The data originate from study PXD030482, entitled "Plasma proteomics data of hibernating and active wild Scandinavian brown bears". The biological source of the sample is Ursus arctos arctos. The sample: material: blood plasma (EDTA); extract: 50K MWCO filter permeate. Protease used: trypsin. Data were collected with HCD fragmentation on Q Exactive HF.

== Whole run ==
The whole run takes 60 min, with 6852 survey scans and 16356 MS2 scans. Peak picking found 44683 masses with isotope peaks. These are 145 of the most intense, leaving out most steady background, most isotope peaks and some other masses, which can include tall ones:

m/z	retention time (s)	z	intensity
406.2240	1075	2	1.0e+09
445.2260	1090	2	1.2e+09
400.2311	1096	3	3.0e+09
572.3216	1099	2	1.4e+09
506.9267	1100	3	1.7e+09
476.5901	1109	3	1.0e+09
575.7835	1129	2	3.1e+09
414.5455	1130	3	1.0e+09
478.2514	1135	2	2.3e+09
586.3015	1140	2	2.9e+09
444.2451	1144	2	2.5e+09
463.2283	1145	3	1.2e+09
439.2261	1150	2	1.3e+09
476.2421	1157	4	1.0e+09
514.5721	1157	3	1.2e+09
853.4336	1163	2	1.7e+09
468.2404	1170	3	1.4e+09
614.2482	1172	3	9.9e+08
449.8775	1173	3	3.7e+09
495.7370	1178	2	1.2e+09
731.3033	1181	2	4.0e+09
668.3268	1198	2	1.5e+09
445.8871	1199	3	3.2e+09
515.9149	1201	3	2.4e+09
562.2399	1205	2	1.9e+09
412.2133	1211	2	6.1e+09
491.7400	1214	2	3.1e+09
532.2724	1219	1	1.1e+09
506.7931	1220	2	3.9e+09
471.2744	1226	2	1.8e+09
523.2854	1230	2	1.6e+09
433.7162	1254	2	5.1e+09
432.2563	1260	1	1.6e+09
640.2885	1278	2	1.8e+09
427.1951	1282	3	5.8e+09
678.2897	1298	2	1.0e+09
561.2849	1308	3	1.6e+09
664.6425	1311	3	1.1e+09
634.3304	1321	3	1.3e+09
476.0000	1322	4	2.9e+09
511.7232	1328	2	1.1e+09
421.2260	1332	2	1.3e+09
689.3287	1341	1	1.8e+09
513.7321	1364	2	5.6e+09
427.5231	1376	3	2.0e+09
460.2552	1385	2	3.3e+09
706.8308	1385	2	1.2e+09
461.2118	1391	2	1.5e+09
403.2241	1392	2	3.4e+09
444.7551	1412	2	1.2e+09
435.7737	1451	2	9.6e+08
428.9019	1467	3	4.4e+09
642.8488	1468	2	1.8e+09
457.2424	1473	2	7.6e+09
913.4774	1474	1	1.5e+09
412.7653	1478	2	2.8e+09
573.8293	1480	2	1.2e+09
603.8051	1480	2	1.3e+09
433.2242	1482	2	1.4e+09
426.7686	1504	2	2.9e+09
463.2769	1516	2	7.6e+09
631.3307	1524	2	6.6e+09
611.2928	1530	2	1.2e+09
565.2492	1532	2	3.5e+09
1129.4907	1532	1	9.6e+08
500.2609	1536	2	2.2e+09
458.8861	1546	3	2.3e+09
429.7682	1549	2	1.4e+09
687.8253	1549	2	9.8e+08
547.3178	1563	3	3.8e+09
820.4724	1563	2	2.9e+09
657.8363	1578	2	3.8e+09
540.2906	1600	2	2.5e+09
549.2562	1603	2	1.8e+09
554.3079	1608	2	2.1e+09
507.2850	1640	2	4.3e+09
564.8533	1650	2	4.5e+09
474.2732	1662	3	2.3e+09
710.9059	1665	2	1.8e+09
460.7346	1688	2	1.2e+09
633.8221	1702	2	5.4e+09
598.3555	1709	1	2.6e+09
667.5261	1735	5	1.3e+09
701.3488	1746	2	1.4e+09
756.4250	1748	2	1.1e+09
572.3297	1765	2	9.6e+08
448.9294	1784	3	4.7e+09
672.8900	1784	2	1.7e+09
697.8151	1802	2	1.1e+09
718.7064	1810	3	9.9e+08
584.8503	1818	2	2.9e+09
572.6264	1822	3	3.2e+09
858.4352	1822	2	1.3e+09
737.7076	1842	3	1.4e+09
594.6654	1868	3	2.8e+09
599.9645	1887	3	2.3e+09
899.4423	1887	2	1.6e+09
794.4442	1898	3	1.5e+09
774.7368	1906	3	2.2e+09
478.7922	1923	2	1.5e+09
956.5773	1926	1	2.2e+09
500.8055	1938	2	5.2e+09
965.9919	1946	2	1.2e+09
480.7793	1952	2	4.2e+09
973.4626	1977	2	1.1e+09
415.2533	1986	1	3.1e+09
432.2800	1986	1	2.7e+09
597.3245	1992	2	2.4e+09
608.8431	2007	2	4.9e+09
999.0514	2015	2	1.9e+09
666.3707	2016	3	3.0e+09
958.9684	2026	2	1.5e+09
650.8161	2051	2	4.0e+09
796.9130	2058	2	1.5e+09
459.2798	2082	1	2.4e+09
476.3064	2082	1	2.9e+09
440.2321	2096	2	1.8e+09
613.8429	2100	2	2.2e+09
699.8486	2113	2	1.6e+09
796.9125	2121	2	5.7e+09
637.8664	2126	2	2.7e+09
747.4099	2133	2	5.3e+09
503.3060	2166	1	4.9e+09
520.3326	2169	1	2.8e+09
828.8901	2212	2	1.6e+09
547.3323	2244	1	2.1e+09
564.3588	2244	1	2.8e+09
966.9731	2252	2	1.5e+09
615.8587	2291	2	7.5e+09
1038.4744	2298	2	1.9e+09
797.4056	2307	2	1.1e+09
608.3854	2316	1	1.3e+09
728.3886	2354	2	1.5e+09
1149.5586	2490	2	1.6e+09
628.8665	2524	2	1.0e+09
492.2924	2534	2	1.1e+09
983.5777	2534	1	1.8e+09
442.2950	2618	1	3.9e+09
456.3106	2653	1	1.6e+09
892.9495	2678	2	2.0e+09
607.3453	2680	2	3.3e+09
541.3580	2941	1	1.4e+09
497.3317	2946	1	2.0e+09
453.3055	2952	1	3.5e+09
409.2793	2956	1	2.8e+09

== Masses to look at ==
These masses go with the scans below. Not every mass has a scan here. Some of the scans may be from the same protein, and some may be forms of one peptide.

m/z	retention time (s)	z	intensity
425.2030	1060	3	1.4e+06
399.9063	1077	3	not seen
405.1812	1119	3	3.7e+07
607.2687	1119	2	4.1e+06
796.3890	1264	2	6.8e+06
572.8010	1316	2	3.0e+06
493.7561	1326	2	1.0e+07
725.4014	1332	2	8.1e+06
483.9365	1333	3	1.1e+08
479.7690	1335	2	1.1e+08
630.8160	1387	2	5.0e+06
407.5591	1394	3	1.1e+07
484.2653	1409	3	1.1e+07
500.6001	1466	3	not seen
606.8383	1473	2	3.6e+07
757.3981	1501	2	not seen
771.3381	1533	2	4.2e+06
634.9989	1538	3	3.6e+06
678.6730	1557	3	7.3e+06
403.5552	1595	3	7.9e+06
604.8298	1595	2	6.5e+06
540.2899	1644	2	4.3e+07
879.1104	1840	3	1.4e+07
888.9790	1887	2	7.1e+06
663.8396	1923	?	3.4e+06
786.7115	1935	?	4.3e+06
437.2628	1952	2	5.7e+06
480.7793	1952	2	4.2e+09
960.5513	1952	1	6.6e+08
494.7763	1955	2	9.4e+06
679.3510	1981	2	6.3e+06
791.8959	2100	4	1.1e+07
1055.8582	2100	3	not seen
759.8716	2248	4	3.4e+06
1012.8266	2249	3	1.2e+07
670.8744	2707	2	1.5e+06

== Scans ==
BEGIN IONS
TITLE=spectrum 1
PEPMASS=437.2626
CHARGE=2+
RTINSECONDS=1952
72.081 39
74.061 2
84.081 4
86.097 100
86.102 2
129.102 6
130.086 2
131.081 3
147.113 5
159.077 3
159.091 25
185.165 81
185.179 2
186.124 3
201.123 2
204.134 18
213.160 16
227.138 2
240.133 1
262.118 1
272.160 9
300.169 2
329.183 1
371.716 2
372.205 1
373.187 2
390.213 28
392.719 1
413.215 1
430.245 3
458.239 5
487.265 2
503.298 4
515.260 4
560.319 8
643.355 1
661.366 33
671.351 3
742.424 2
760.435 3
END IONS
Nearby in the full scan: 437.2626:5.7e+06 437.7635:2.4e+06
Interpreted peaks: y_1 at 147.113, y_2 at 204.134, y_3 at 390.213, y_4 at 503.298, y_5 at 560.319, y_6 at 661.366, y_7 at 760.435, b_2 at 213.160, y_1-H2O at 129.102, y_1-NH3 at 130.086, y_2-H2O at 186.124, y_3-NH3 at 373.187, y_6-H2O at 643.355, y_7-H2O at 742.424, y_7-H2O^2+ at 371.716, y_7-NH3^2+ at 372.205, a_2 at 185.165, int(TG-CO) at 131.081, int(TG) at 159.077, int(VT) at 201.123, int(TGL) at 272.160, int(LW) at 300.169, int(TGLW) at 458.239, imm V at 72.081, imm T at 74.061, imm K-NH3 at 84.081, imm L/I at 86.097, imm W at 159.091
Plausible peptides:
1. LVTGLWGK (0.99)
Protein: Hemoglobin subunit beta (HBB, P68011, Ursus maritimus) (or a close relative)

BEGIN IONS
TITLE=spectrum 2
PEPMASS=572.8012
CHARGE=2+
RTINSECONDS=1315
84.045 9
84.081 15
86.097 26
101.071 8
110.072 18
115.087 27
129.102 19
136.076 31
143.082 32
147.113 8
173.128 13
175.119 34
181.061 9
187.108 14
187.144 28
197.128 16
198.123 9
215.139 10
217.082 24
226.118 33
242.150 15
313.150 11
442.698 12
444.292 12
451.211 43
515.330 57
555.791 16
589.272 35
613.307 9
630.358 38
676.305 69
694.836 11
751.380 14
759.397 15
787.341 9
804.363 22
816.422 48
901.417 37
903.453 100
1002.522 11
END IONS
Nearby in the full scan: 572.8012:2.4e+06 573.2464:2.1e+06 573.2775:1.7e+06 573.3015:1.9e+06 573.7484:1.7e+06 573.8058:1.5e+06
Interpreted peaks: y_1 at 175.119, y_4 at 444.292, y_5 at 515.330, y_6 at 630.358, y_7 at 759.397, y_8 at 816.422, y_9 at 903.453, y_10 at 1002.522, b_2 at 143.082, b_3 at 242.150, a_2 at 115.087, int(VS) at 187.108, imm E-H2O at 84.045, imm L/I at 86.097
Plausible peptides:
1. AAVSGEN(deam)AGLVR (0.99)
Protein: Inter-alpha-trypsin inhibitor heavy chain H1 (ITIH1, A0A8M1FNZ0, Ursus maritimus)

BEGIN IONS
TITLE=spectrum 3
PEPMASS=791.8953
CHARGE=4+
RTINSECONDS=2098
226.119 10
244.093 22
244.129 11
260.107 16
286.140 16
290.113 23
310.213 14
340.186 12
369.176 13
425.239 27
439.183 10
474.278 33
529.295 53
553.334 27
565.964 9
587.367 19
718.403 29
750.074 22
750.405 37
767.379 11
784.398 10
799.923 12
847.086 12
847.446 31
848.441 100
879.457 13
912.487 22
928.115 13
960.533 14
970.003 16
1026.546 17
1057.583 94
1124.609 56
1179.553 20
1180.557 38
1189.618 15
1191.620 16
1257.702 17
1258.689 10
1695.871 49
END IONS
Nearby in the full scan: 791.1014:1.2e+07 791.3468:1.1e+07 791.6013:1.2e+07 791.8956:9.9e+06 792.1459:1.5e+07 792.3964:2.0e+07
Interpreted peaks: y_4 at 474.278, y_5 at 587.367, y_6 at 718.403, y_7 at 847.446, y_8 at 960.533, y_9 at 1057.583, y_9^2+ at 529.295, y_11 at 1257.702, y_14^2+ at 799.923, y_15 at 1695.871, y_15^2+ at 848.441, y_15^3+ at 565.964, y_16^2+ at 912.487, y_17^2+ at 970.003, y_18^2+ at 1026.546, y_20^2+ at 1124.609, y_20^3+ at 750.074, b_3 at 260.107, int(DQ) at 244.093, int(DK) at 244.129, int(DGL) at 286.140, int(PVI) at 310.213, int(LEP) at 340.186, int(PVID) at 425.239, int(PPED) at 439.183, int(PVIDK) at 553.334, y_20^3+ isotope at 750.405
Plausible peptides:
1. GMADQDGLEPVIDKPPEDSLPLEMLGNRK (0.99)
Protein: Inter-alpha-trypsin inhibitor heavy chain H1 (ITIH1, A0A8M1FNZ0, Ursus maritimus)

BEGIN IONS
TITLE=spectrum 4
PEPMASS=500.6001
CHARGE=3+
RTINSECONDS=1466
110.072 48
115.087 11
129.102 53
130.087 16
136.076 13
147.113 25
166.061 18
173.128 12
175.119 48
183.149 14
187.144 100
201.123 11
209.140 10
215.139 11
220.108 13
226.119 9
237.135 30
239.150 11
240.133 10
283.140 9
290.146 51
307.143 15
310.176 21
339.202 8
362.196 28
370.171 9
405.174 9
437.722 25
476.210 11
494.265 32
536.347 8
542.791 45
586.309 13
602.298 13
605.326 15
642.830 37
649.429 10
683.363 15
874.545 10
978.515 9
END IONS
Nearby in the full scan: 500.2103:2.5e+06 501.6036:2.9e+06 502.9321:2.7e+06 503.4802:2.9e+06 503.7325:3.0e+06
Interpreted peaks: y_1 at 147.113, y_2 at 307.143, y_5 at 602.298, y_11^2+ at 642.830, b_2 at 215.139, y_1-H2O at 129.102, y_1-NH3 at 130.087, a_2 at 187.144, p-H2O^3+ at 494.265
Plausible peptides:
1. TIGVWRPSPPTC(cam)K at M+1 (0.85)
Protein: Complement component 4 binding protein alpha (A0A452S6A7, Ursus americanus)

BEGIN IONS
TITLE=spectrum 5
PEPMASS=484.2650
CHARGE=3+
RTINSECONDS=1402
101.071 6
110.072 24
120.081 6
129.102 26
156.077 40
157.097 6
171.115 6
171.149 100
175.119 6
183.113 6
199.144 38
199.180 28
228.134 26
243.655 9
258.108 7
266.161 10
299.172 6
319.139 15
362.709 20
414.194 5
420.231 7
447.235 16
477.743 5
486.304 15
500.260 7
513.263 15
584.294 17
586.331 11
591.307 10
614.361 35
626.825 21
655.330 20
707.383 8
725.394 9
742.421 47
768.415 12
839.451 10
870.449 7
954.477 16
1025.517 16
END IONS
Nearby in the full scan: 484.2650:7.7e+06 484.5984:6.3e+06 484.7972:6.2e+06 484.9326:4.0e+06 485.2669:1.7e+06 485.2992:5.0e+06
Interpreted peaks: y_1 at 156.077, y_2 at 319.139, y_3 at 447.235, y_4 at 584.294, y_5 at 655.330, y_6 at 768.415, y_7 at 839.451, y_7^2+ at 420.231, y_8 at 954.477, y_8^2+ at 477.743, y_9 at 1025.517, y_9^2+ at 513.263, y_11^2+ at 591.307, y_12^2+ at 626.825, b_2 at 199.144, a_2 at 171.149, int(GV-CO) at 129.102, int(GV) at 157.097, int(VA) at 171.115, int(VAG) at 228.134, int(AN(deam)A) at 258.108, int(HK) at 266.161, int(AGVA) at 299.172, int(AHKY) at 500.260, imm H at 110.072
Plausible peptides:
1. VVAGVAN(deam)ALAHKYH (0.99)
Protein: Hemoglobin subunit beta (HBB, P68011, Ursus maritimus) (or a close relative)

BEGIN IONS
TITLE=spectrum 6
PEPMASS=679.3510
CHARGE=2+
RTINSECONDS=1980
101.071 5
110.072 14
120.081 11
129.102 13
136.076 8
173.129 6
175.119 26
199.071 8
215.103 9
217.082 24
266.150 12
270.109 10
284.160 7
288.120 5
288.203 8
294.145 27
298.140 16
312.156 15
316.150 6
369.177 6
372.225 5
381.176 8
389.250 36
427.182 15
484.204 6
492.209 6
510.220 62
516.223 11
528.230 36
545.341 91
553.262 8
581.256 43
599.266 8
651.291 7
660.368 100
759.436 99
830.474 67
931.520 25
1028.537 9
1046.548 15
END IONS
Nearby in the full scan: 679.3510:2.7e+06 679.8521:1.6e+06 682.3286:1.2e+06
Interpreted peaks: y_1 at 175.119, y_2 at 288.203, y_3 at 389.250, y_5 at 545.341, y_6 at 660.368, y_7 at 759.436, y_8 at 830.474, y_9 at 931.520, y_10 at 1046.548, b_3 at 312.156, b_4 at 427.182, b_5 at 528.230, b_6 at 599.266, y_3-NH3 at 372.225, y_10-H2O at 1028.537, b_3-H2O at 294.145, b_5-H2O at 510.220, b_6-H2O at 581.256, a_3 at 284.160, int(DT-H2O) at 199.071, int(VD) at 215.103, int(DT) at 217.082, int(DTA-H2O) at 270.109, int(DTA) at 288.120, int(TVD-H2O) at 298.140, int(TVD) at 316.150, imm Q at 101.071
Plausible peptides:
1. (pyro)-QTVDTAVDGVTIR (0.99)
Protein: Inter-alpha-trypsin inhibitor heavy chain H1 (ITIH1, A0A8M1FNZ0, Ursus maritimus)

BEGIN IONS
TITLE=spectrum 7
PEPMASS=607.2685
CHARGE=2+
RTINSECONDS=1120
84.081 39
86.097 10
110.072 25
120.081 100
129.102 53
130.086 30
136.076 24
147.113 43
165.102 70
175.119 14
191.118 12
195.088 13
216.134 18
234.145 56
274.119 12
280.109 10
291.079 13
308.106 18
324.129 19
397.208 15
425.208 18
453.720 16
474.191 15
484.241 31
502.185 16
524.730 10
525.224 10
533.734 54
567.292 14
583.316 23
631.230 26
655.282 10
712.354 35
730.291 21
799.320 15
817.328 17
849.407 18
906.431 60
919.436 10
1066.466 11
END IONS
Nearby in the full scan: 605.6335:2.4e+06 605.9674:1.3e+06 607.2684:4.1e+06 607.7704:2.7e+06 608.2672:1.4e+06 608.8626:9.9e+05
Interpreted peaks: y_1 at 147.113, y_2 at 234.145, y_3 at 397.208, y_4 at 484.241, y_6 at 712.354, y_7 at 849.407, y_7^2+ at 425.208, y_8 at 906.431, y_8^2+ at 453.720, y_9 at 1066.466, y_9^2+ at 533.734, b_2 at 308.106, b_4 at 502.185, b_5 at 631.230, b_6 at 730.291, b_7 at 817.328, y_1-H2O at 129.102, y_1-NH3 at 130.086, y_2-H2O at 216.134, y_9-H2O^2+ at 524.730, y_9-NH3^2+ at 525.224, b_7-H2O at 799.320, a_2 at 280.109, a_4 at 474.191, int(GH) at 195.088, int(GHE) at 324.129, imm K-NH3 at 84.081, imm H at 110.072, imm F at 120.081, imm Y at 136.076
Plausible peptides:
1. FC(cam)GHEVSYSK (0.99)
Protein: Vitamin K-dependent protein C (PROC, A0A452R9Y6, Ursus americanus)

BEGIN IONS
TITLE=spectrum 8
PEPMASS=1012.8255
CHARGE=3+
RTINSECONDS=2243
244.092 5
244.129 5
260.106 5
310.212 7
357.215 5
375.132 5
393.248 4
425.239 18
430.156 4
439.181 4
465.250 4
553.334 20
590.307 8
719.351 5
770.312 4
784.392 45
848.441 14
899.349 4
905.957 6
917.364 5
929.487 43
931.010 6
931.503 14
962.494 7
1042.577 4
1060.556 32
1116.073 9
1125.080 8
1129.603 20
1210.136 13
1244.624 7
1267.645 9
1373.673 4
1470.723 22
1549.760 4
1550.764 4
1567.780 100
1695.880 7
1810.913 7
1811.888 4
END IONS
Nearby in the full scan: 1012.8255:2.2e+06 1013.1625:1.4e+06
Compared with scan 3, this peptide measures about 128.10 Da lighter. Shared peaks include scan 3's b_3. Moved by the same mass, divided by the ion's charge: that scan's y_6 to 590.307 (y_5 here), y_7 to 719.351 (y_6 here), y_9 to 929.487 (y_8 here), y_9^2+ to 465.250 (y_8^2+ here), y_11 to 1129.603 (y_10 here).
Interpreted peaks: y_5 at 590.307, y_6 at 719.351, y_8 at 929.487, y_8^2+ at 465.250, y_9 at 1042.577, y_10 at 1129.603, y_11 at 1244.624, y_12 at 1373.673, y_13 at 1470.723, y_14 at 1567.780, y_14^2+ at 784.392, y_15 at 1695.880, y_15^2+ at 848.441, y_16 at 1810.913, y_16^2+ at 905.957, y_17^2+ at 962.494, y_19^2+ at 1060.556, y_20^2+ at 1125.080, y_22^2+ at 1210.136, y_23^2+ at 1267.645, b_3 at 260.106, b_4 at 375.132, b_9 at 917.364, y_14-H2O at 1549.760, y_14-NH3 at 1550.764, y_20-H2O^2+ at 1116.073, b_8-H2O at 770.312, b_9-H2O at 899.349, int(DQ) at 244.092, int(DK) at 244.129, int(PVI) at 310.212, int(IDK) at 357.215, int(PVID) at 425.239, int(ADQD) at 430.156, int(PPED) at 439.181, int(PVIDK) at 553.334
Plausible peptides:
1. GMADQDGLEPVIDKPPEDSLPLEMLGNR (0.99)
Protein: Inter-alpha-trypsin inhibitor heavy chain H1 (ITIH1, A0A8M1FNZ0, Ursus maritimus)

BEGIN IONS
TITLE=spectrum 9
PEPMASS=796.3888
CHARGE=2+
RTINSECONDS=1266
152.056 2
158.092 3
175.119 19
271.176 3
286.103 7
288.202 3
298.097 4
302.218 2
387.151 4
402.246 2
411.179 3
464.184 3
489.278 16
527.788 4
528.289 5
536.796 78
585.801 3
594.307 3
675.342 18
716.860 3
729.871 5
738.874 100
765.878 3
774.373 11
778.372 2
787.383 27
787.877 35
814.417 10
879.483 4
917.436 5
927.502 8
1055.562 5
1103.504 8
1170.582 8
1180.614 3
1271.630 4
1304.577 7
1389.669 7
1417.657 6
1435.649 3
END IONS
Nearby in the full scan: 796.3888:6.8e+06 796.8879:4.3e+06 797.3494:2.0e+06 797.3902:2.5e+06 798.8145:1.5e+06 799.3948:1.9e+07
Interpreted peaks: y_1 at 175.119, y_2 at 288.202, y_3 at 402.246, y_4 at 489.278, y_6 at 675.342, y_9^2+ at 536.796, y_10^2+ at 594.307, y_13^2+ at 738.874, b_8 at 917.436, b_10 at 1103.504, b_12 at 1304.577, b_13 at 1417.657, y_1-NH3 at 158.092, y_2-NH3 at 271.176, y_7-NH3 at 814.417, y_8-NH3 at 927.502, y_9-NH3 at 1055.562, y_9-H2O^2+ at 527.788, y_9-NH3^2+ at 528.289, y_10-NH3 at 1170.582, y_10-NH3^2+ at 585.801, y_11-NH3 at 1271.630, y_13-H2O^2+ at 729.871, b_3-H2O at 286.103, b_4-H2O at 387.151, a_13 at 1389.669, p-H2O^2+ at 787.383, p-NH3^2+ at 787.877
Plausible peptides:
1. DSTTDQLRGESNLR (0.75)

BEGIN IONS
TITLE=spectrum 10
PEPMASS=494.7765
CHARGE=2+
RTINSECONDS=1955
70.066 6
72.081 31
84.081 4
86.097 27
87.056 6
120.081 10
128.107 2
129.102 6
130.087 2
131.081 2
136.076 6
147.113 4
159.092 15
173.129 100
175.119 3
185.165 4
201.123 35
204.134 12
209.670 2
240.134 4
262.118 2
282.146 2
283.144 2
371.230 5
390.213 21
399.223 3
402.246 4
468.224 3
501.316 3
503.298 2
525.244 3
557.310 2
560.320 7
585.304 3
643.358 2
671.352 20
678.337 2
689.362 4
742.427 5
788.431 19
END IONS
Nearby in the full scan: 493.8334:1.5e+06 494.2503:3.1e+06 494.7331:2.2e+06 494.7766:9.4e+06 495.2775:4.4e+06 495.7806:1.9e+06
Relative to scan 1, the neutral mass is about 115.03 Da heavier. Shared peaks include scan 1's y_1, y_2, y_3, y_4 and y_5.
Interpreted peaks: y_1 at 147.113, y_2 at 204.134, y_3 at 390.213, y_4 at 503.298, y_5 at 560.320, y_6 at 689.362, y_7 at 788.431, b_2 at 201.123, y_1-H2O at 129.102, y_1-NH3 at 130.087, y_6-H2O at 671.352, a_2 at 173.129, int(LVT(fo)G) at 399.223, imm V at 72.081, imm K-NH3 at 84.081, imm L/I at 86.097, imm W at 159.092
Plausible peptides:
1. SLVT(fo)GLWGK (0.90)
Protein: Hemoglobin subunit beta (HBB, P68011, Ursus maritimus) (or a close relative)

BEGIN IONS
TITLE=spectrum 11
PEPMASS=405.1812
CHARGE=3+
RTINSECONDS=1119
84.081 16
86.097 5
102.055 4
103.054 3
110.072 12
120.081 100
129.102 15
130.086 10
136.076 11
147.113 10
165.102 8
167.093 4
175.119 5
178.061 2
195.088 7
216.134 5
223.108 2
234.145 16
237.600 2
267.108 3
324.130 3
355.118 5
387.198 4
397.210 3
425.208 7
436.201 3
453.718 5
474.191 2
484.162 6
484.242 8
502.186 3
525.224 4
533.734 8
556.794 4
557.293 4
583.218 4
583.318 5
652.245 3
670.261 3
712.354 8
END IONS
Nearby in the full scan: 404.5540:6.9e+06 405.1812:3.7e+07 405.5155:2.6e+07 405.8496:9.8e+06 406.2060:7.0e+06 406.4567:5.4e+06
The same neutral mass as scan 7, at another charge and at about the same time. Shared peaks include scan 7's y_1, y_2, y_3, y_4, y_6, y_7^2+, y_8^2+ and y_9^2+.
Interpreted peaks: y_1 at 147.113, y_2 at 234.145, y_3 at 397.210, y_4 at 484.242, y_6 at 712.354, y_7^2+ at 425.208, y_8^2+ at 453.718, y_9^2+ at 533.734, b_4 at 502.186, y_1-H2O at 129.102, y_1-NH3 at 130.086, y_2-H2O at 216.134, y_9-NH3^2+ at 525.224, a_4 at 474.191, int(GH-CO) at 167.093, int(GH) at 195.088, int(HE) at 267.108, int(GHE) at 324.130, int(C(cam)GH) at 355.118, int(C(cam)GHE) at 484.162, imm K-NH3 at 84.081, imm E at 102.055, imm H at 110.072, imm F at 120.081, imm Y at 136.076
Plausible peptides:
1. FC(cam)GHEVSYSK (0.99)
Protein: Vitamin K-dependent protein C (PROC, A0A452R9Y6, Ursus americanus)

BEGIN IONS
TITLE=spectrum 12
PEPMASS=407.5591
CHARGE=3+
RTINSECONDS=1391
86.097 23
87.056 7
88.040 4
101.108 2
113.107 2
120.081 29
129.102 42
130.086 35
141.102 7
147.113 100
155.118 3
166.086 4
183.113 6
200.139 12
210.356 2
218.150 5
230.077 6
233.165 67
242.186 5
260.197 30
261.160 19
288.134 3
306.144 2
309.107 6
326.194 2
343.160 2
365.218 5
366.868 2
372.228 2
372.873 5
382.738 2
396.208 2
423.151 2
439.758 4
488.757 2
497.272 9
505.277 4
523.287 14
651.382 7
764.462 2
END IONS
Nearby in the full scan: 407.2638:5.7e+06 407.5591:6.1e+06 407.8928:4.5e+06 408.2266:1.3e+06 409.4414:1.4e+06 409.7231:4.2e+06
Interpreted peaks: y_1 at 147.113, y_2 at 218.150, y_3 at 365.218, y_3^2+ at 183.113, y_5 at 523.287, y_6 at 651.382, y_6^2+ at 326.194, y_7 at 764.462, y_7^2+ at 382.738, y_8^2+ at 439.758, y_9^2+ at 497.272, b_3 at 343.160, y_1-H2O at 129.102, y_1-NH3 at 130.086, y_5-H2O at 505.277, y_9-NH3^2+ at 488.757, a_1 at 87.056, a_2 at 200.139, int(DN) at 230.077, int(LK) at 242.186, int(GTF-H2O) at 288.134, int(GTF) at 306.144, imm L/I at 86.097, imm D at 88.040, imm K at 101.108, imm F at 120.081
Plausible peptides:
1. NLDNLKGTFAK (0.99)
Protein: Hemoglobin subunit beta (HBB, P68011, Ursus maritimus) (or a close relative)

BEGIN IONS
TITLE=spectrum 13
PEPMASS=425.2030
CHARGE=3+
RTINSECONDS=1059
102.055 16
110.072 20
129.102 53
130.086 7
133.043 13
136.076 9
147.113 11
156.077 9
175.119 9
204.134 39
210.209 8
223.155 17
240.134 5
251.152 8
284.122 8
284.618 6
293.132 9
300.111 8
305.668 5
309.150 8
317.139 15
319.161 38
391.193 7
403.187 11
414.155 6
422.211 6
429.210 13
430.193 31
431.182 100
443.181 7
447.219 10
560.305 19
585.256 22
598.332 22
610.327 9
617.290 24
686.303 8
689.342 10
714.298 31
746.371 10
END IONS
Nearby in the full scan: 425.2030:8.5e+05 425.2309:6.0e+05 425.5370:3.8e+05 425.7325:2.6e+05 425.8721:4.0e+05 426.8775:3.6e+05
Interpreted peaks: y_1 at 147.113, y_2 at 204.134, y_3 at 319.161, y_4 at 447.219, y_5 at 560.305, y_6 at 689.342, y_7 at 746.371, y_8^2+ at 422.211, b_2 at 317.139, b_3 at 431.182, b_5 at 585.256, b_5^2+ at 293.132, b_6 at 714.298, y_1-H2O at 129.102, y_1-NH3 at 130.086, y_4-H2O at 429.210, y_4-NH3 at 430.193, b_2-NH3 at 300.111, b_3-NH3 at 414.155, b_5-NH3^2+ at 284.618, a_1 at 133.043, a_3 at 403.187, a_6 at 686.303, int(PGE) at 284.122, imm E at 102.055
Plausible peptides:
1. C(cam)RNPGELQN(deam)GK (0.99)
Protein: Complement component 4 binding protein alpha (A0A452S6A7, Ursus americanus)

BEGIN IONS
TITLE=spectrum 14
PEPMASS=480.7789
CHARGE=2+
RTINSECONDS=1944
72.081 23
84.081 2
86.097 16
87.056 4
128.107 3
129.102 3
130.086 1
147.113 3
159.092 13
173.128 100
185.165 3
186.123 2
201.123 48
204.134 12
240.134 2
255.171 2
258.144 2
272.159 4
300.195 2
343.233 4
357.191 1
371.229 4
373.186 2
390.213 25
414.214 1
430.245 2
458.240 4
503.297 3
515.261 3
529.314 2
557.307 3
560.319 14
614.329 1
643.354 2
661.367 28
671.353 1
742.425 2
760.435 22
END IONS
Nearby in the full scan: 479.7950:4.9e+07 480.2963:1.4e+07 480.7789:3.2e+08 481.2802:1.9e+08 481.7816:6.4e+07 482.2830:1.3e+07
Compared with scan 10, this peptide measures about 28.00 Da lighter. Recurring here: that scan's b_2, y_1, y_2, y_3, y_4 and y_5. Shifted by that mass: that scan's y_6 to 661.367, y_7 to 760.435.
Interpreted peaks: y_1 at 147.113, y_2 at 204.134, y_3 at 390.213, y_4 at 503.297, y_5 at 560.319, y_6 at 661.367, y_7 at 760.435, b_2 at 201.123, b_3 at 300.195, y_1-H2O at 129.102, y_1-NH3 at 130.086, y_2-H2O at 186.123, y_3-NH3 at 373.186, y_6-H2O at 643.354, y_7-H2O at 742.425, a_2 at 173.128, int(VTG-H2O) at 240.134, int(VTG) at 258.144, int(TGL) at 272.159, int(GLW) at 357.191, int(LVTG) at 371.229, int(GLWG) at 414.214, int(TGLW) at 458.240, imm V at 72.081, imm K-NH3 at 84.081, imm L/I at 86.097, imm W at 159.092
Plausible peptides:
1. SLVTGLWGK (0.99)
Protein: Hemoglobin subunit beta (HBB, P68011, Ursus maritimus) (or a close relative)

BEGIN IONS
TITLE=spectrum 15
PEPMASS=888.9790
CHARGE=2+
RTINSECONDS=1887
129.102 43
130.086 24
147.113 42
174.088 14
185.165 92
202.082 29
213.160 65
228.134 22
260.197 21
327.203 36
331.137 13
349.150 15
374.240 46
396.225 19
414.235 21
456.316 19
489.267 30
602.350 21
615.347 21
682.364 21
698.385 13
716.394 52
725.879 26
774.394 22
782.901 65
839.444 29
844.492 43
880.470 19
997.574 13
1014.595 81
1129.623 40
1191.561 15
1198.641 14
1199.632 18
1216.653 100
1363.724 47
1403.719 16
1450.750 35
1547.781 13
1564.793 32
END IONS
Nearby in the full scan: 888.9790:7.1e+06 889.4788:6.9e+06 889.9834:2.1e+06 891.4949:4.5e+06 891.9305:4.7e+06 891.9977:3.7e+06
Interpreted peaks: y_1 at 147.113, y_2 at 260.197, y_3 at 374.240, y_4 at 489.267, y_5 at 602.350, y_6 at 716.394, y_7 at 844.492, y_9 at 1014.595, y_10 at 1129.623, y_11 at 1216.653, y_12 at 1363.724, y_12^2+ at 682.364, y_13 at 1450.750, y_13^2+ at 725.879, y_14 at 1564.793, y_14^2+ at 782.901, y_15^2+ at 839.444, b_2 at 213.160, b_3 at 327.203, b_4 at 414.235, b_13 at 1403.719, y_1-H2O at 129.102, y_1-NH3 at 130.086, y_6-H2O at 698.385, y_9-NH3 at 997.574, y_11-H2O at 1198.641, y_11-NH3 at 1199.632, y_14-NH3 at 1547.781, y_14-NH3^2+ at 774.394, b_4-H2O at 396.225, a_2 at 185.165, p-NH3^2+ at 880.470, int(NS-CO) at 174.088, int(NS) at 202.082, int(LN) at 228.134, int(NSF-H2O) at 331.137, int(NSF) at 349.150
Plausible peptides:
1. VLNSFSDGLKNLDNLK (0.99)
Protein: Hemoglobin subunit beta (HBB, P68011, Ursus maritimus) (or a close relative)

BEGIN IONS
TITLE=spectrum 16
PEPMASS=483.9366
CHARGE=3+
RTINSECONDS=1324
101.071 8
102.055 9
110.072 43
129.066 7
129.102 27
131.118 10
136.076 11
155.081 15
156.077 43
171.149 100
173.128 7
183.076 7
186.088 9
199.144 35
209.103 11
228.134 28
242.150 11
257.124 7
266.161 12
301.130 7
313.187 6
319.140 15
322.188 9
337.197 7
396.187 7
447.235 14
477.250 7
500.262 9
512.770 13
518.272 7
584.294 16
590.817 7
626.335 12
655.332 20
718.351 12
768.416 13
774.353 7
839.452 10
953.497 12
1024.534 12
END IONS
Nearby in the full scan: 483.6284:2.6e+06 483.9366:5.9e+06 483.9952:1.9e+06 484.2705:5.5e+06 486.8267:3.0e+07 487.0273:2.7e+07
Relative to scan 5, this peptide measures about 0.99 Da lighter. The peaks in common include that scan's b_2, y_1, y_2, y_3, y_4, y_5, y_6 and y_7. Shifted by that mass, divided by the ion's charge: scan 5's y_8 to 953.497, y_8^2+ to 477.250, y_9 to 1024.534, y_9^2+ to 512.770, y_11^2+ to 590.817.
Interpreted peaks: y_1 at 156.077, y_2 at 319.140, y_3 at 447.235, y_4 at 584.294, y_5 at 655.332, y_6 at 768.416, y_7 at 839.452, y_8 at 953.497, y_8^2+ at 477.250, y_9 at 1024.534, y_9^2+ at 512.770, y_11^2+ at 590.817, y_12^2+ at 626.335, b_2 at 199.144, y_2-H2O at 301.130, a_2 at 171.149, int(AG-CO) at 101.071, int(AG) at 129.066, int(AN) at 186.088, int(AH) at 209.103, int(VAG) at 228.134, int(ANA) at 257.124, int(HK) at 266.161, int(LAH) at 322.188, int(AHK) at 337.197, int(AHKY) at 500.262, imm H at 110.072, imm Y at 136.076
Plausible peptides:
1. VVAGVANALAHKYH (0.99)
Protein: Hemoglobin subunit beta (HBB, P68011, Ursus maritimus) (or a close relative)

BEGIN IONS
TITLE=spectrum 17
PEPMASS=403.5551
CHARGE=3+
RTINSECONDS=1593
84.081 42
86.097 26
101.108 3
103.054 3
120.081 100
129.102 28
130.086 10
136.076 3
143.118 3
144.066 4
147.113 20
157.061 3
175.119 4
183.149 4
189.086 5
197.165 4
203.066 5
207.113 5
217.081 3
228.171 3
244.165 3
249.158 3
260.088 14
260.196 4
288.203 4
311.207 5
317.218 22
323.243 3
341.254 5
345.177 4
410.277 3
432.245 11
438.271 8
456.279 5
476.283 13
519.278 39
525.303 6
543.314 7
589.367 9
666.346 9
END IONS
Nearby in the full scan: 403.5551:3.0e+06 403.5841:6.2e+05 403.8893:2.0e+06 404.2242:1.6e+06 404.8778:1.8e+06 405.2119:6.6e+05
Interpreted peaks: y_1 at 147.113, y_2 at 260.196, y_3 at 317.218, y_4 at 432.245, y_5 at 519.278, y_6 at 666.346, b_2 at 228.171, b_3 at 341.254, b_4 at 456.279, b_5 at 543.314, y_1-H2O at 129.102, y_1-NH3 at 130.086, b_3-H2O at 323.243, b_4-H2O at 438.271, b_5-H2O at 525.303, a_1 at 101.108, int(N(deam)S) at 203.066, int(SDG) at 260.088, imm K-NH3 at 84.081, imm L/I at 86.097, imm F at 120.081
Plausible peptides:
1. KVLN(deam)SFSDGLK (0.99)
Protein: Hemoglobin subunit beta (HBB, P68011, Ursus maritimus) (or a close relative)

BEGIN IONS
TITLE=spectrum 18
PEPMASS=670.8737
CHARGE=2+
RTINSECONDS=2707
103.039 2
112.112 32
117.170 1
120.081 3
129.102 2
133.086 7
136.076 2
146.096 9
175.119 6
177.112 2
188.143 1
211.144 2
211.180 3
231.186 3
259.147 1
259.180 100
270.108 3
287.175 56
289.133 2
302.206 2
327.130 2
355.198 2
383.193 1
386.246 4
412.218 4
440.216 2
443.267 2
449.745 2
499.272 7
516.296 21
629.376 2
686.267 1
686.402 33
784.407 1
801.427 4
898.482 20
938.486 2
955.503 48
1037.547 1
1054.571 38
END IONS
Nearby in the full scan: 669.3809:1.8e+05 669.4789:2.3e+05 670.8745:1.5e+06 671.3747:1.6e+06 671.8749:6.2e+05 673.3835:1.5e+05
Interpreted peaks: y_1 at 175.119, y_4 at 516.296, y_5 at 629.376, y_6 at 686.402, y_7 at 801.427, y_8 at 898.482, y_8^2+ at 449.745, y_9 at 955.503, y_10 at 1054.571, b_2 at 287.175, b_3 at 386.246, b_4 at 443.267, y_2-NH3 at 289.133, y_4-NH3 at 499.272, y_7-NH3 at 784.407, y_10-NH3 at 1037.547, a_1 at 146.096, a_2 at 259.180, int(IP) at 211.144, int(GPD) at 270.108, int(GPDG) at 327.130, int(PDGI) at 383.193, imm F at 120.081
Plausible peptides:
1. (+26)-FLVGPDGIPIMR (0.75)
Protein: glutathione peroxidase (GPX3, A0A452SDM5, Ursus americanus), if the peptide is right

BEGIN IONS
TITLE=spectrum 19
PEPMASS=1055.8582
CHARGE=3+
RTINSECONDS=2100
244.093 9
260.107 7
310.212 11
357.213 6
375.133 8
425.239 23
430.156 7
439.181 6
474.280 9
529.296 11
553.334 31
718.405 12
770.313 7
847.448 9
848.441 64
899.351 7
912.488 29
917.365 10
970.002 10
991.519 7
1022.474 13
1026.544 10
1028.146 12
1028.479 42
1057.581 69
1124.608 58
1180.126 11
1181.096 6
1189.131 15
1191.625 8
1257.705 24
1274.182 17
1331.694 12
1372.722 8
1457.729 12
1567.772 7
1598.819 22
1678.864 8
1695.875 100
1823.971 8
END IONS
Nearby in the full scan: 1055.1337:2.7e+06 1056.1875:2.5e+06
Interpreted peaks: y_4 at 474.280, y_6 at 718.405, y_7 at 847.448, y_9 at 1057.581, y_9^2+ at 529.296, y_11 at 1257.705, y_12 at 1372.722, y_14 at 1598.819, y_15 at 1695.875, y_15^2+ at 848.441, y_16 at 1823.971, y_16^2+ at 912.488, y_17^2+ at 970.002, y_18^2+ at 1026.544, y_20^2+ at 1124.608, y_21^2+ at 1189.131, y_23^2+ at 1274.182, y_24^2+ at 1331.694, b_3 at 260.107, b_4 at 375.133, b_9 at 917.365, y_15-NH3 at 1678.864, y_21-H2O^2+ at 1180.126, b_8-H2O at 770.313, b_9-H2O at 899.351, int(DQ) at 244.093, int(PVI) at 310.212, int(IDK) at 357.213, int(PVID) at 425.239, int(ADQD) at 430.156, int(PPED) at 439.181, int(PVIDK) at 553.334
Plausible peptides:
1. GMADQDGLEPVIDKPPEDSLPLEMLGNRK at M+1 (0.99)
Protein: Inter-alpha-trypsin inhibitor heavy chain H1 (ITIH1, A0A8M1FNZ0, Ursus maritimus)

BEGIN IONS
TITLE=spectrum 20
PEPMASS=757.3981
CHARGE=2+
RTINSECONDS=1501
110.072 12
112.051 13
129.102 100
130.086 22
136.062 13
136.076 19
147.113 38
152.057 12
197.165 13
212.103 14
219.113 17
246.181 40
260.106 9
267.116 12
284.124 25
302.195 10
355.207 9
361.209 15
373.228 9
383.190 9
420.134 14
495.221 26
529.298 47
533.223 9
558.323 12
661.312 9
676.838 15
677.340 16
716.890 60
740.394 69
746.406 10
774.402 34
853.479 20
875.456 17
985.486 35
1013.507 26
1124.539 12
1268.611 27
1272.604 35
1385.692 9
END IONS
Interpreted peaks: y_1 at 147.113, y_2 at 246.181, y_3 at 361.209, y_5 at 529.298, y_7 at 740.394, y_8 at 853.479, y_9 at 1013.507, y_11 at 1272.604, y_12 at 1385.692, b_3 at 373.228, b_5 at 661.312, b_6 at 774.402, b_8 at 985.486, b_11 at 1268.611, y_1-H2O at 129.102, y_1-NH3 at 130.086, y_10-NH3 at 1124.539, a_6 at 746.406, int(PN) at 212.103, int(MQ) at 260.106, int(PAD) at 284.124, int(PADV) at 383.190, int(MQC(cam)) at 420.134, int(PNPAD) at 495.221, int(IMQC(cam)) at 533.223
Plausible peptides:
1. KIMQC(cam)LPNPADVK (0.99)
Protein: Complement component 4 binding protein alpha (A0A452S6A7, Ursus americanus)

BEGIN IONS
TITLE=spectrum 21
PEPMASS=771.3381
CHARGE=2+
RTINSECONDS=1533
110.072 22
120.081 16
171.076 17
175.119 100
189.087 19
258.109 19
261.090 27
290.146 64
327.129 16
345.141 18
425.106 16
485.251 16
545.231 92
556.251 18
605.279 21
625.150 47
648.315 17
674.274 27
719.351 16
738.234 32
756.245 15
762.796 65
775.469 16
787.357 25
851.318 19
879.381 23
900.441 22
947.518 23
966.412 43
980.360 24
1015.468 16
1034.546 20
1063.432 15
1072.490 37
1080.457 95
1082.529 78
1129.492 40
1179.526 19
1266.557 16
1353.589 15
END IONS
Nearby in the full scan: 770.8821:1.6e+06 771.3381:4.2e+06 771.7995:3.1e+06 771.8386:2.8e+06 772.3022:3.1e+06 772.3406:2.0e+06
Interpreted peaks: y_1 at 175.119, y_3 at 485.251, y_4 at 648.315, y_5 at 719.351, y_6 at 879.381, y_7 at 966.412, y_8 at 1080.457, y_9 at 1179.526, y_10 at 1266.557, y_11 at 1353.589, b_2 at 189.087, y_8-NH3 at 1063.432, b_2-H2O at 171.076, b_3-H2O at 258.109, b_4-H2O at 345.141, imm F at 120.081
Plausible peptides:
1. STSSVNSC(cam)AYFYR (0.99)
Protein: Complement component 4 binding protein alpha (A0A452S6A7, Ursus americanus)

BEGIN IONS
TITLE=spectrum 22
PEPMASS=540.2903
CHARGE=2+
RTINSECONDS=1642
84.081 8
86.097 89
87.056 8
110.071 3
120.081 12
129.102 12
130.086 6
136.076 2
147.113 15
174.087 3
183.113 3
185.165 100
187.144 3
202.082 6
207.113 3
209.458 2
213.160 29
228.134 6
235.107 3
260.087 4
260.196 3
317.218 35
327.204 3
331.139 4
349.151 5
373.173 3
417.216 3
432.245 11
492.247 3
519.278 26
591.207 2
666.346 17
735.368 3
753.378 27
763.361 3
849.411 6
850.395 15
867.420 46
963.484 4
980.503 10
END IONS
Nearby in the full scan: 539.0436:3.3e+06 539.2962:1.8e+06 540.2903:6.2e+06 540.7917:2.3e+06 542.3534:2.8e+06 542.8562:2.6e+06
Against scan 15, this peptide measures about 697.38 Da lighter. Recurring here: scan 15's b_2, b_3, y_1 and y_2. Moved by the same mass: scan 15's y_9 to 317.218 (y_3 here), y_10 to 432.245 (y_4 here), y_11 to 519.278 (y_5 here), y_12 to 666.346 (y_6 here), y_13 to 753.378 (y_7 here).
Interpreted peaks: y_1 at 147.113, y_2 at 260.196, y_3 at 317.218, y_4 at 432.245, y_5 at 519.278, y_6 at 666.346, y_7 at 753.378, y_8 at 867.420, y_9 at 980.503, b_2 at 213.160, b_3 at 327.204, b_7 at 763.361, y_1-H2O at 129.102, y_1-NH3 at 130.086, y_7-H2O at 735.368, y_8-H2O at 849.411, y_8-NH3 at 850.395, y_9-NH3 at 963.484, a_2 at 185.165, int(NS-CO) at 174.087, int(NS) at 202.082, int(SF-CO) at 207.113, int(LN) at 228.134, int(SF) at 235.107, int(SDG) at 260.087, int(NSF-H2O) at 331.139, int(NSF) at 349.151, int(SDGL) at 373.173, imm K-NH3 at 84.081, imm L/I at 86.097, imm N at 87.056, imm F at 120.081
Plausible peptides:
1. VLNSFSDGLK (0.99)
Protein: Hemoglobin subunit beta (HBB, P68011, Ursus maritimus) (or a close relative)

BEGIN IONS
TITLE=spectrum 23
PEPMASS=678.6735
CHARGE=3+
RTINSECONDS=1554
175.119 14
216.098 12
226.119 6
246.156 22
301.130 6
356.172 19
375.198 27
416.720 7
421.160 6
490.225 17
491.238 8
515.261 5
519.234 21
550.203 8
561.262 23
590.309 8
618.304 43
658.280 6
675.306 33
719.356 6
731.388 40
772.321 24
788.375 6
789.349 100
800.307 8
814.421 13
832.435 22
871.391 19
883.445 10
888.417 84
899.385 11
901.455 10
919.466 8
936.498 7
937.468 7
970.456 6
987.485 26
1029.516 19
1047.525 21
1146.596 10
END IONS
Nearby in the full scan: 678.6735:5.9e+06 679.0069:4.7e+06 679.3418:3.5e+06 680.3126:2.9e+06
Interpreted peaks: y_1 at 175.119, y_2 at 246.156, y_3 at 375.198, y_4 at 490.225, y_5 at 561.262, y_6 at 675.306, y_7 at 789.349, y_8 at 888.417, y_9 at 987.485, b_3 at 356.172, b_4 at 519.234, b_5 at 618.304, b_6 at 731.388, b_7 at 832.435, b_7^2+ at 416.720, b_8 at 919.466, b_9 at 1047.525, b_10 at 1146.596, y_6-NH3 at 658.280, y_7-NH3 at 772.321, y_8-NH3 at 871.391, y_9-NH3 at 970.456, b_7-H2O at 814.421, b_8-H2O at 901.455, b_9-H2O at 1029.516, b_9-H2O^2+ at 515.261, a_4 at 491.238, a_5 at 590.309, int(SQ) at 216.098, int(HY) at 301.130
Plausible peptides:
1. FAHYVITSQVVNNADEAR (0.99)
Protein: Inter-alpha-trypsin inhibitor heavy chain H1 (ITIH1, A0A8M1FNZ0, Ursus maritimus)

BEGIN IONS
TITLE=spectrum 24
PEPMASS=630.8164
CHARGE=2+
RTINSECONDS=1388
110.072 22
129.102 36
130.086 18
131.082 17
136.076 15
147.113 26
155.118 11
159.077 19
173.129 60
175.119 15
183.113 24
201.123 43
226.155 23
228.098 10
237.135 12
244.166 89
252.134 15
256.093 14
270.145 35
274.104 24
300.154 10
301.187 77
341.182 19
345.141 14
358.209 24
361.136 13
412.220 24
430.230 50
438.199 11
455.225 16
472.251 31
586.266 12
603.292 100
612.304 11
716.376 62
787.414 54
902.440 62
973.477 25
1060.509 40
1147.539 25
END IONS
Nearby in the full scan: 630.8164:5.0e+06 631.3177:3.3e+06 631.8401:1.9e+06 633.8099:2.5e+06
Interpreted peaks: y_1 at 147.113, y_2 at 244.166, y_3 at 358.209, y_4 at 472.251, y_5 at 603.292, y_6 at 716.376, y_7 at 787.414, y_8 at 902.440, y_9 at 973.477, y_10 at 1060.509, y_11 at 1147.539, b_2 at 201.123, y_1-H2O at 129.102, y_1-NH3 at 130.086, y_2-H2O at 226.155, y_4-NH3 at 455.225, y_5-NH3 at 586.266, b_2-H2O at 183.113, b_3-H2O at 270.145, b_4-H2O at 341.182, a_2 at 173.129, int(SA-CO) at 131.082, int(SA) at 159.077, int(SAD-H2O) at 256.093, int(SAD) at 274.104, int(DAI) at 300.154, int(SADA) at 345.141, int(SSAD) at 361.136
Plausible peptides:
1. LSSADAIMNNPK (0.99)
Protein: Hemoglobin subunit beta (HBB, P68011, Ursus maritimus) (or a close relative)

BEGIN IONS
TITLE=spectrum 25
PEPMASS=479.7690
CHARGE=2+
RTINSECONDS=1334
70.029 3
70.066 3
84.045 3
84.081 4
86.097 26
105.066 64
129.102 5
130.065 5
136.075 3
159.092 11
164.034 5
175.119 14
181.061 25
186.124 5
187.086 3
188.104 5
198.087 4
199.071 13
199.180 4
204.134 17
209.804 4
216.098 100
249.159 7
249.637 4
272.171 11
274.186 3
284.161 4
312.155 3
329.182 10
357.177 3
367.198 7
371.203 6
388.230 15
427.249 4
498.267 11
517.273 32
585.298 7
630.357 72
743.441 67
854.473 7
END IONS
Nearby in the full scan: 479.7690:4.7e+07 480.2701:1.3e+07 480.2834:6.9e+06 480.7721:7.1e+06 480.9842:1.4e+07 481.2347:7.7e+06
Interpreted peaks: y_1 at 175.119, y_2 at 274.186, y_3 at 388.230, y_4 at 517.273, y_5 at 630.357, y_6 at 743.441, b_2 at 216.098, b_3 at 329.182, y_3-NH3 at 371.203, y_7-NH3 at 854.473, y_7-H2O^2+ at 427.249, b_2-H2O at 198.087, b_2-NH3 at 199.071, b_3-NH3 at 312.155, a_2 at 188.104, int(LEN) at 357.177, imm E-H2O at 84.045, imm L/I at 86.097
Plausible peptides:
1. SQILENVR (0.99)
Protein: Inter-alpha-trypsin inhibitor heavy chain H1 (ITIH1, A0A8M1FNZ0, Ursus maritimus)

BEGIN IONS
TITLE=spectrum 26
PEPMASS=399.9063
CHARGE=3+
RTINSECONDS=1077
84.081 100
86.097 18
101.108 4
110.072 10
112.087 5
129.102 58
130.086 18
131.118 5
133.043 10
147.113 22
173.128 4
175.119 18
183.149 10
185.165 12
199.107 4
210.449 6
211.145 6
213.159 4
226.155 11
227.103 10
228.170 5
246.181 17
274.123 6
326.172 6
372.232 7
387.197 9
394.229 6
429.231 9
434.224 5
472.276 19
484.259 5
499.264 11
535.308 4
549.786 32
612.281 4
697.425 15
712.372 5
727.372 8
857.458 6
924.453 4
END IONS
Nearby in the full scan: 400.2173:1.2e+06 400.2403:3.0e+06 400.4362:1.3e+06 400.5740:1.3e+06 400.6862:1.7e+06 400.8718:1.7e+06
Interpreted peaks: y_1 at 147.113, y_2 at 246.181, y_4 at 472.276, y_6 at 697.425, y_7 at 857.458, y_7^2+ at 429.231, y_9^2+ at 535.308, b_2 at 228.170, y_1-H2O at 129.102, y_1-NH3 at 130.086, b_2-NH3 at 211.145, b_4-NH3 at 484.259, a_1 at 101.108, p-NH3^3+ at 394.229, int(PEV) at 326.172, imm K-NH3 at 84.081, imm L/I at 86.097, imm C(cam) at 133.043
Plausible peptides:
1. KVIC(cam)PKPEVK (0.99)
Protein: Complement component 4 binding protein alpha (A0A452S6A7, Ursus americanus)

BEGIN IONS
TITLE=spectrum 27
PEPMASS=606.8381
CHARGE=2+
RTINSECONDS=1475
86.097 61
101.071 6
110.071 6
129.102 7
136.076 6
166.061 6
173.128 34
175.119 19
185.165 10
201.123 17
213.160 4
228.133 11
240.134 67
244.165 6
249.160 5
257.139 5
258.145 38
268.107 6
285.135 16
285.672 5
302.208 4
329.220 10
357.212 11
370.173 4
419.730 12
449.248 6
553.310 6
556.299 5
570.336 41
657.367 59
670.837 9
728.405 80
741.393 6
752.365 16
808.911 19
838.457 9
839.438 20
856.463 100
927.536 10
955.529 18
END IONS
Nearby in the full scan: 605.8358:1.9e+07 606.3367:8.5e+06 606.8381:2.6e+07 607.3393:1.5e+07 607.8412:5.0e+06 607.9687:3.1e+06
Interpreted peaks: y_1 at 175.119, y_5 at 570.336, y_6 at 657.367, y_7 at 728.405, y_8 at 856.463, y_9 at 955.529, b_3 at 258.145, b_4 at 357.212, y_5-NH3 at 553.310, y_8-H2O at 838.457, y_8-NH3 at 839.438, y_8-H2O^2+ at 419.730, b_3-H2O at 240.134, a_4 at 329.220, int(SL-CO) at 173.128, int(LV-CO) at 185.165, int(SL) at 201.123, int(LV) at 213.160, int(VQ) at 228.133, int(SPAN) at 370.173, imm L/I at 86.097, imm Q at 101.071
Plausible peptides:
1. GSLVQASPANLR (0.99)
Protein: Inter-alpha-trypsin inhibitor heavy chain H1 (ITIH1, A0A8M1FNZ0, Ursus maritimus)

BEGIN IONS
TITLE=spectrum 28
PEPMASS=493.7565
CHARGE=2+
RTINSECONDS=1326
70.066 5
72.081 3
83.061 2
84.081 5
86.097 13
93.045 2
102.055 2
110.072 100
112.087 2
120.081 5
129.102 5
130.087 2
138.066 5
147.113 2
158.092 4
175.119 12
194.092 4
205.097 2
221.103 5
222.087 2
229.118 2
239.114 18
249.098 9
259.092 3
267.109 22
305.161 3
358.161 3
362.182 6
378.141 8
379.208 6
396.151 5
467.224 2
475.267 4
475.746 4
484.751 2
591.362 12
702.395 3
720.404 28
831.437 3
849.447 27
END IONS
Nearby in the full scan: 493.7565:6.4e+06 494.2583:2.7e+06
Interpreted peaks: y_1 at 175.119, y_3 at 379.208, y_5 at 591.362, y_6 at 720.404, y_7 at 849.447, b_2 at 267.109, b_3 at 396.151, y_1-NH3 at 158.092, y_2-NH3 at 305.161, y_3-NH3 at 362.182, y_4-NH3 at 475.267, y_6-H2O at 702.395, y_7-H2O at 831.437, b_2-H2O at 249.098, b_3-H2O at 378.141, a_2 at 239.114, p-H2O^2+ at 484.751, int(GF) at 205.097, int(EV) at 229.118, int(EE) at 259.092, int(EEV) at 358.161, imm V at 72.081, imm L/I at 86.097, imm E at 102.055, imm H at 110.072, imm R-NH3 at 112.087, imm F at 120.081
Plausible peptides:
1. HEEVIGFR (0.99)
Protein: Complement component 4 binding protein alpha (A0A452S6A7, Ursus americanus)

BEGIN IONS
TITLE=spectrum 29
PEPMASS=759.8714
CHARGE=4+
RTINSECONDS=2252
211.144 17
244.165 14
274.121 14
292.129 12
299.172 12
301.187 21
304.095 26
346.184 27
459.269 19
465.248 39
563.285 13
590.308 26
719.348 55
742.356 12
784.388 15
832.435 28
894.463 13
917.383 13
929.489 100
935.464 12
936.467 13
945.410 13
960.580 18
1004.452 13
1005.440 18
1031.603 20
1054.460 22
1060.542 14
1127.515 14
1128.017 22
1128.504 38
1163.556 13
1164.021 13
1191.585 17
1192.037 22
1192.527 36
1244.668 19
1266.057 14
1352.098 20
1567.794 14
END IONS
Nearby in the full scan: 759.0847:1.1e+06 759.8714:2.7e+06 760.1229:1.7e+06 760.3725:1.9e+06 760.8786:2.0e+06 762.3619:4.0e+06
Same neutral mass as scan 8, at another charge and at about the same time. Recurring here: scan 8's y_5, y_6, y_8, y_8^2+, y_14, y_14^2+ and y_19^2+.
Interpreted peaks: y_3 at 346.184, y_4 at 459.269, y_5 at 590.308, y_6 at 719.348, y_7 at 832.435, y_8 at 929.489, y_8^2+ at 465.248, y_14 at 1567.794, y_14^2+ at 784.388, y_19^2+ at 1060.542, int(LP) at 211.144
Plausible peptides:
1. GMADQDGLEPVIDKPPEDSLPLEMLGNR (0.90)
Protein: Inter-alpha-trypsin inhibitor heavy chain H1 (ITIH1, A0A8M1FNZ0, Ursus maritimus)

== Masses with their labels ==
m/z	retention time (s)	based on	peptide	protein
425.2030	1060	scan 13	C(cam)RNPGELQN(deam)GK	Complement component 4 binding protein alpha (A0A452S6A7)
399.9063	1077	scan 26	KVIC(cam)PKPEVK	Complement component 4 binding protein alpha (A0A452S6A7)
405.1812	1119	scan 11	FC(cam)GHEVSYSK	PROC
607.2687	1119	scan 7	FC(cam)GHEVSYSK	PROC
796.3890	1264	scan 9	DSTTDQLRGESNLR (uncertain)	-
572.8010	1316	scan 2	AAVSGEN(deam)AGLVR	ITIH1
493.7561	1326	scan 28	HEEVIGFR	Complement component 4 binding protein alpha (A0A452S6A7)
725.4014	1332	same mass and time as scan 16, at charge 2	VVAGVANALAHKYH	HBB (or a close relative)
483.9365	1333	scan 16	VVAGVANALAHKYH	HBB (or a close relative)
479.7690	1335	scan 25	SQILENVR	ITIH1
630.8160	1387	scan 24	LSSADAIMNNPK	HBB (or a close relative)
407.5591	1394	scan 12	NLDNLKGTFAK	HBB (or a close relative)
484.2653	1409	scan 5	VVAGVAN(deam)ALAHKYH	HBB (or a close relative)
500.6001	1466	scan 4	TIGVWRPSPPTC(cam)K at M+1	Complement component 4 binding protein alpha (A0A452S6A7)
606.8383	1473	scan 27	GSLVQASPANLR	ITIH1
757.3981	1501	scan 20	KIMQC(cam)LPNPADVK	Complement component 4 binding protein alpha (A0A452S6A7)
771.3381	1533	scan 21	STSSVNSC(cam)AYFYR	Complement component 4 binding protein alpha (A0A452S6A7)
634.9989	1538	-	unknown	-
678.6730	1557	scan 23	FAHYVITSQVVNNADEAR	ITIH1
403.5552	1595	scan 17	KVLN(deam)SFSDGLK	HBB (or a close relative)
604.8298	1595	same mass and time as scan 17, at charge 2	KVLN(deam)SFSDGLK	HBB (or a close relative)
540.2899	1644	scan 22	VLNSFSDGLK	HBB (or a close relative)
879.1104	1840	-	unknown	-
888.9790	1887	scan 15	VLNSFSDGLKNLDNLK	HBB (or a close relative)
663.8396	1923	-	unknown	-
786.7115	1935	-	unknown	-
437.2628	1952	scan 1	LVTGLWGK	HBB (or a close relative)
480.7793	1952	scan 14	SLVTGLWGK	HBB (or a close relative)
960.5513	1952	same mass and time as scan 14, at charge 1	SLVTGLWGK	HBB (or a close relative)
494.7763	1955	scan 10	SLVT(fo)GLWGK	HBB (or a close relative)
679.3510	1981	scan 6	(pyro)-QTVDTAVDGVTIR	ITIH1
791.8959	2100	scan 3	GMADQDGLEPVIDKPPEDSLPLEMLGNRK	ITIH1
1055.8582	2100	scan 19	GMADQDGLEPVIDKPPEDSLPLEMLGNRK at M+1	ITIH1
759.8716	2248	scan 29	GMADQDGLEPVIDKPPEDSLPLEMLGNR	ITIH1
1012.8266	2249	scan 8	GMADQDGLEPVIDKPPEDSLPLEMLGNR	ITIH1
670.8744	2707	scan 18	(+26)-FLVGPDGIPIMR (uncertain)	GPX3, if the peptide is right

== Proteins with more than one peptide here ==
- Scans 1, 5, 10, 12, 14, 15, 16, 17, 22 and 24: 8 peptides of Hemoglobin subunit beta (HBB, P68011, Ursus maritimus). These scans cover residues 9-17, 48-59, 66-87 and 133-146 of its 146 residues.
- Scans 2, 3, 6, 8, 19, 23, 25, 27 and 29: 7 peptides of Inter-alpha-trypsin inhibitor heavy chain H1 (ITIH1, A0A8M1FNZ0, Ursus maritimus). These scans cover residues 41-53, 65-82, 125-136, 341-352, 413-420 and 612-640 of its 910 residues.
- Scans 4, 13, 20, 21, 26 and 28: 6 peptides of Complement component 4 binding protein alpha (A0A452S6A7, Ursus americanus). These scans cover residues 118-128, 229-251, 387-399, 444-451 and 562-574 of its 605 residues.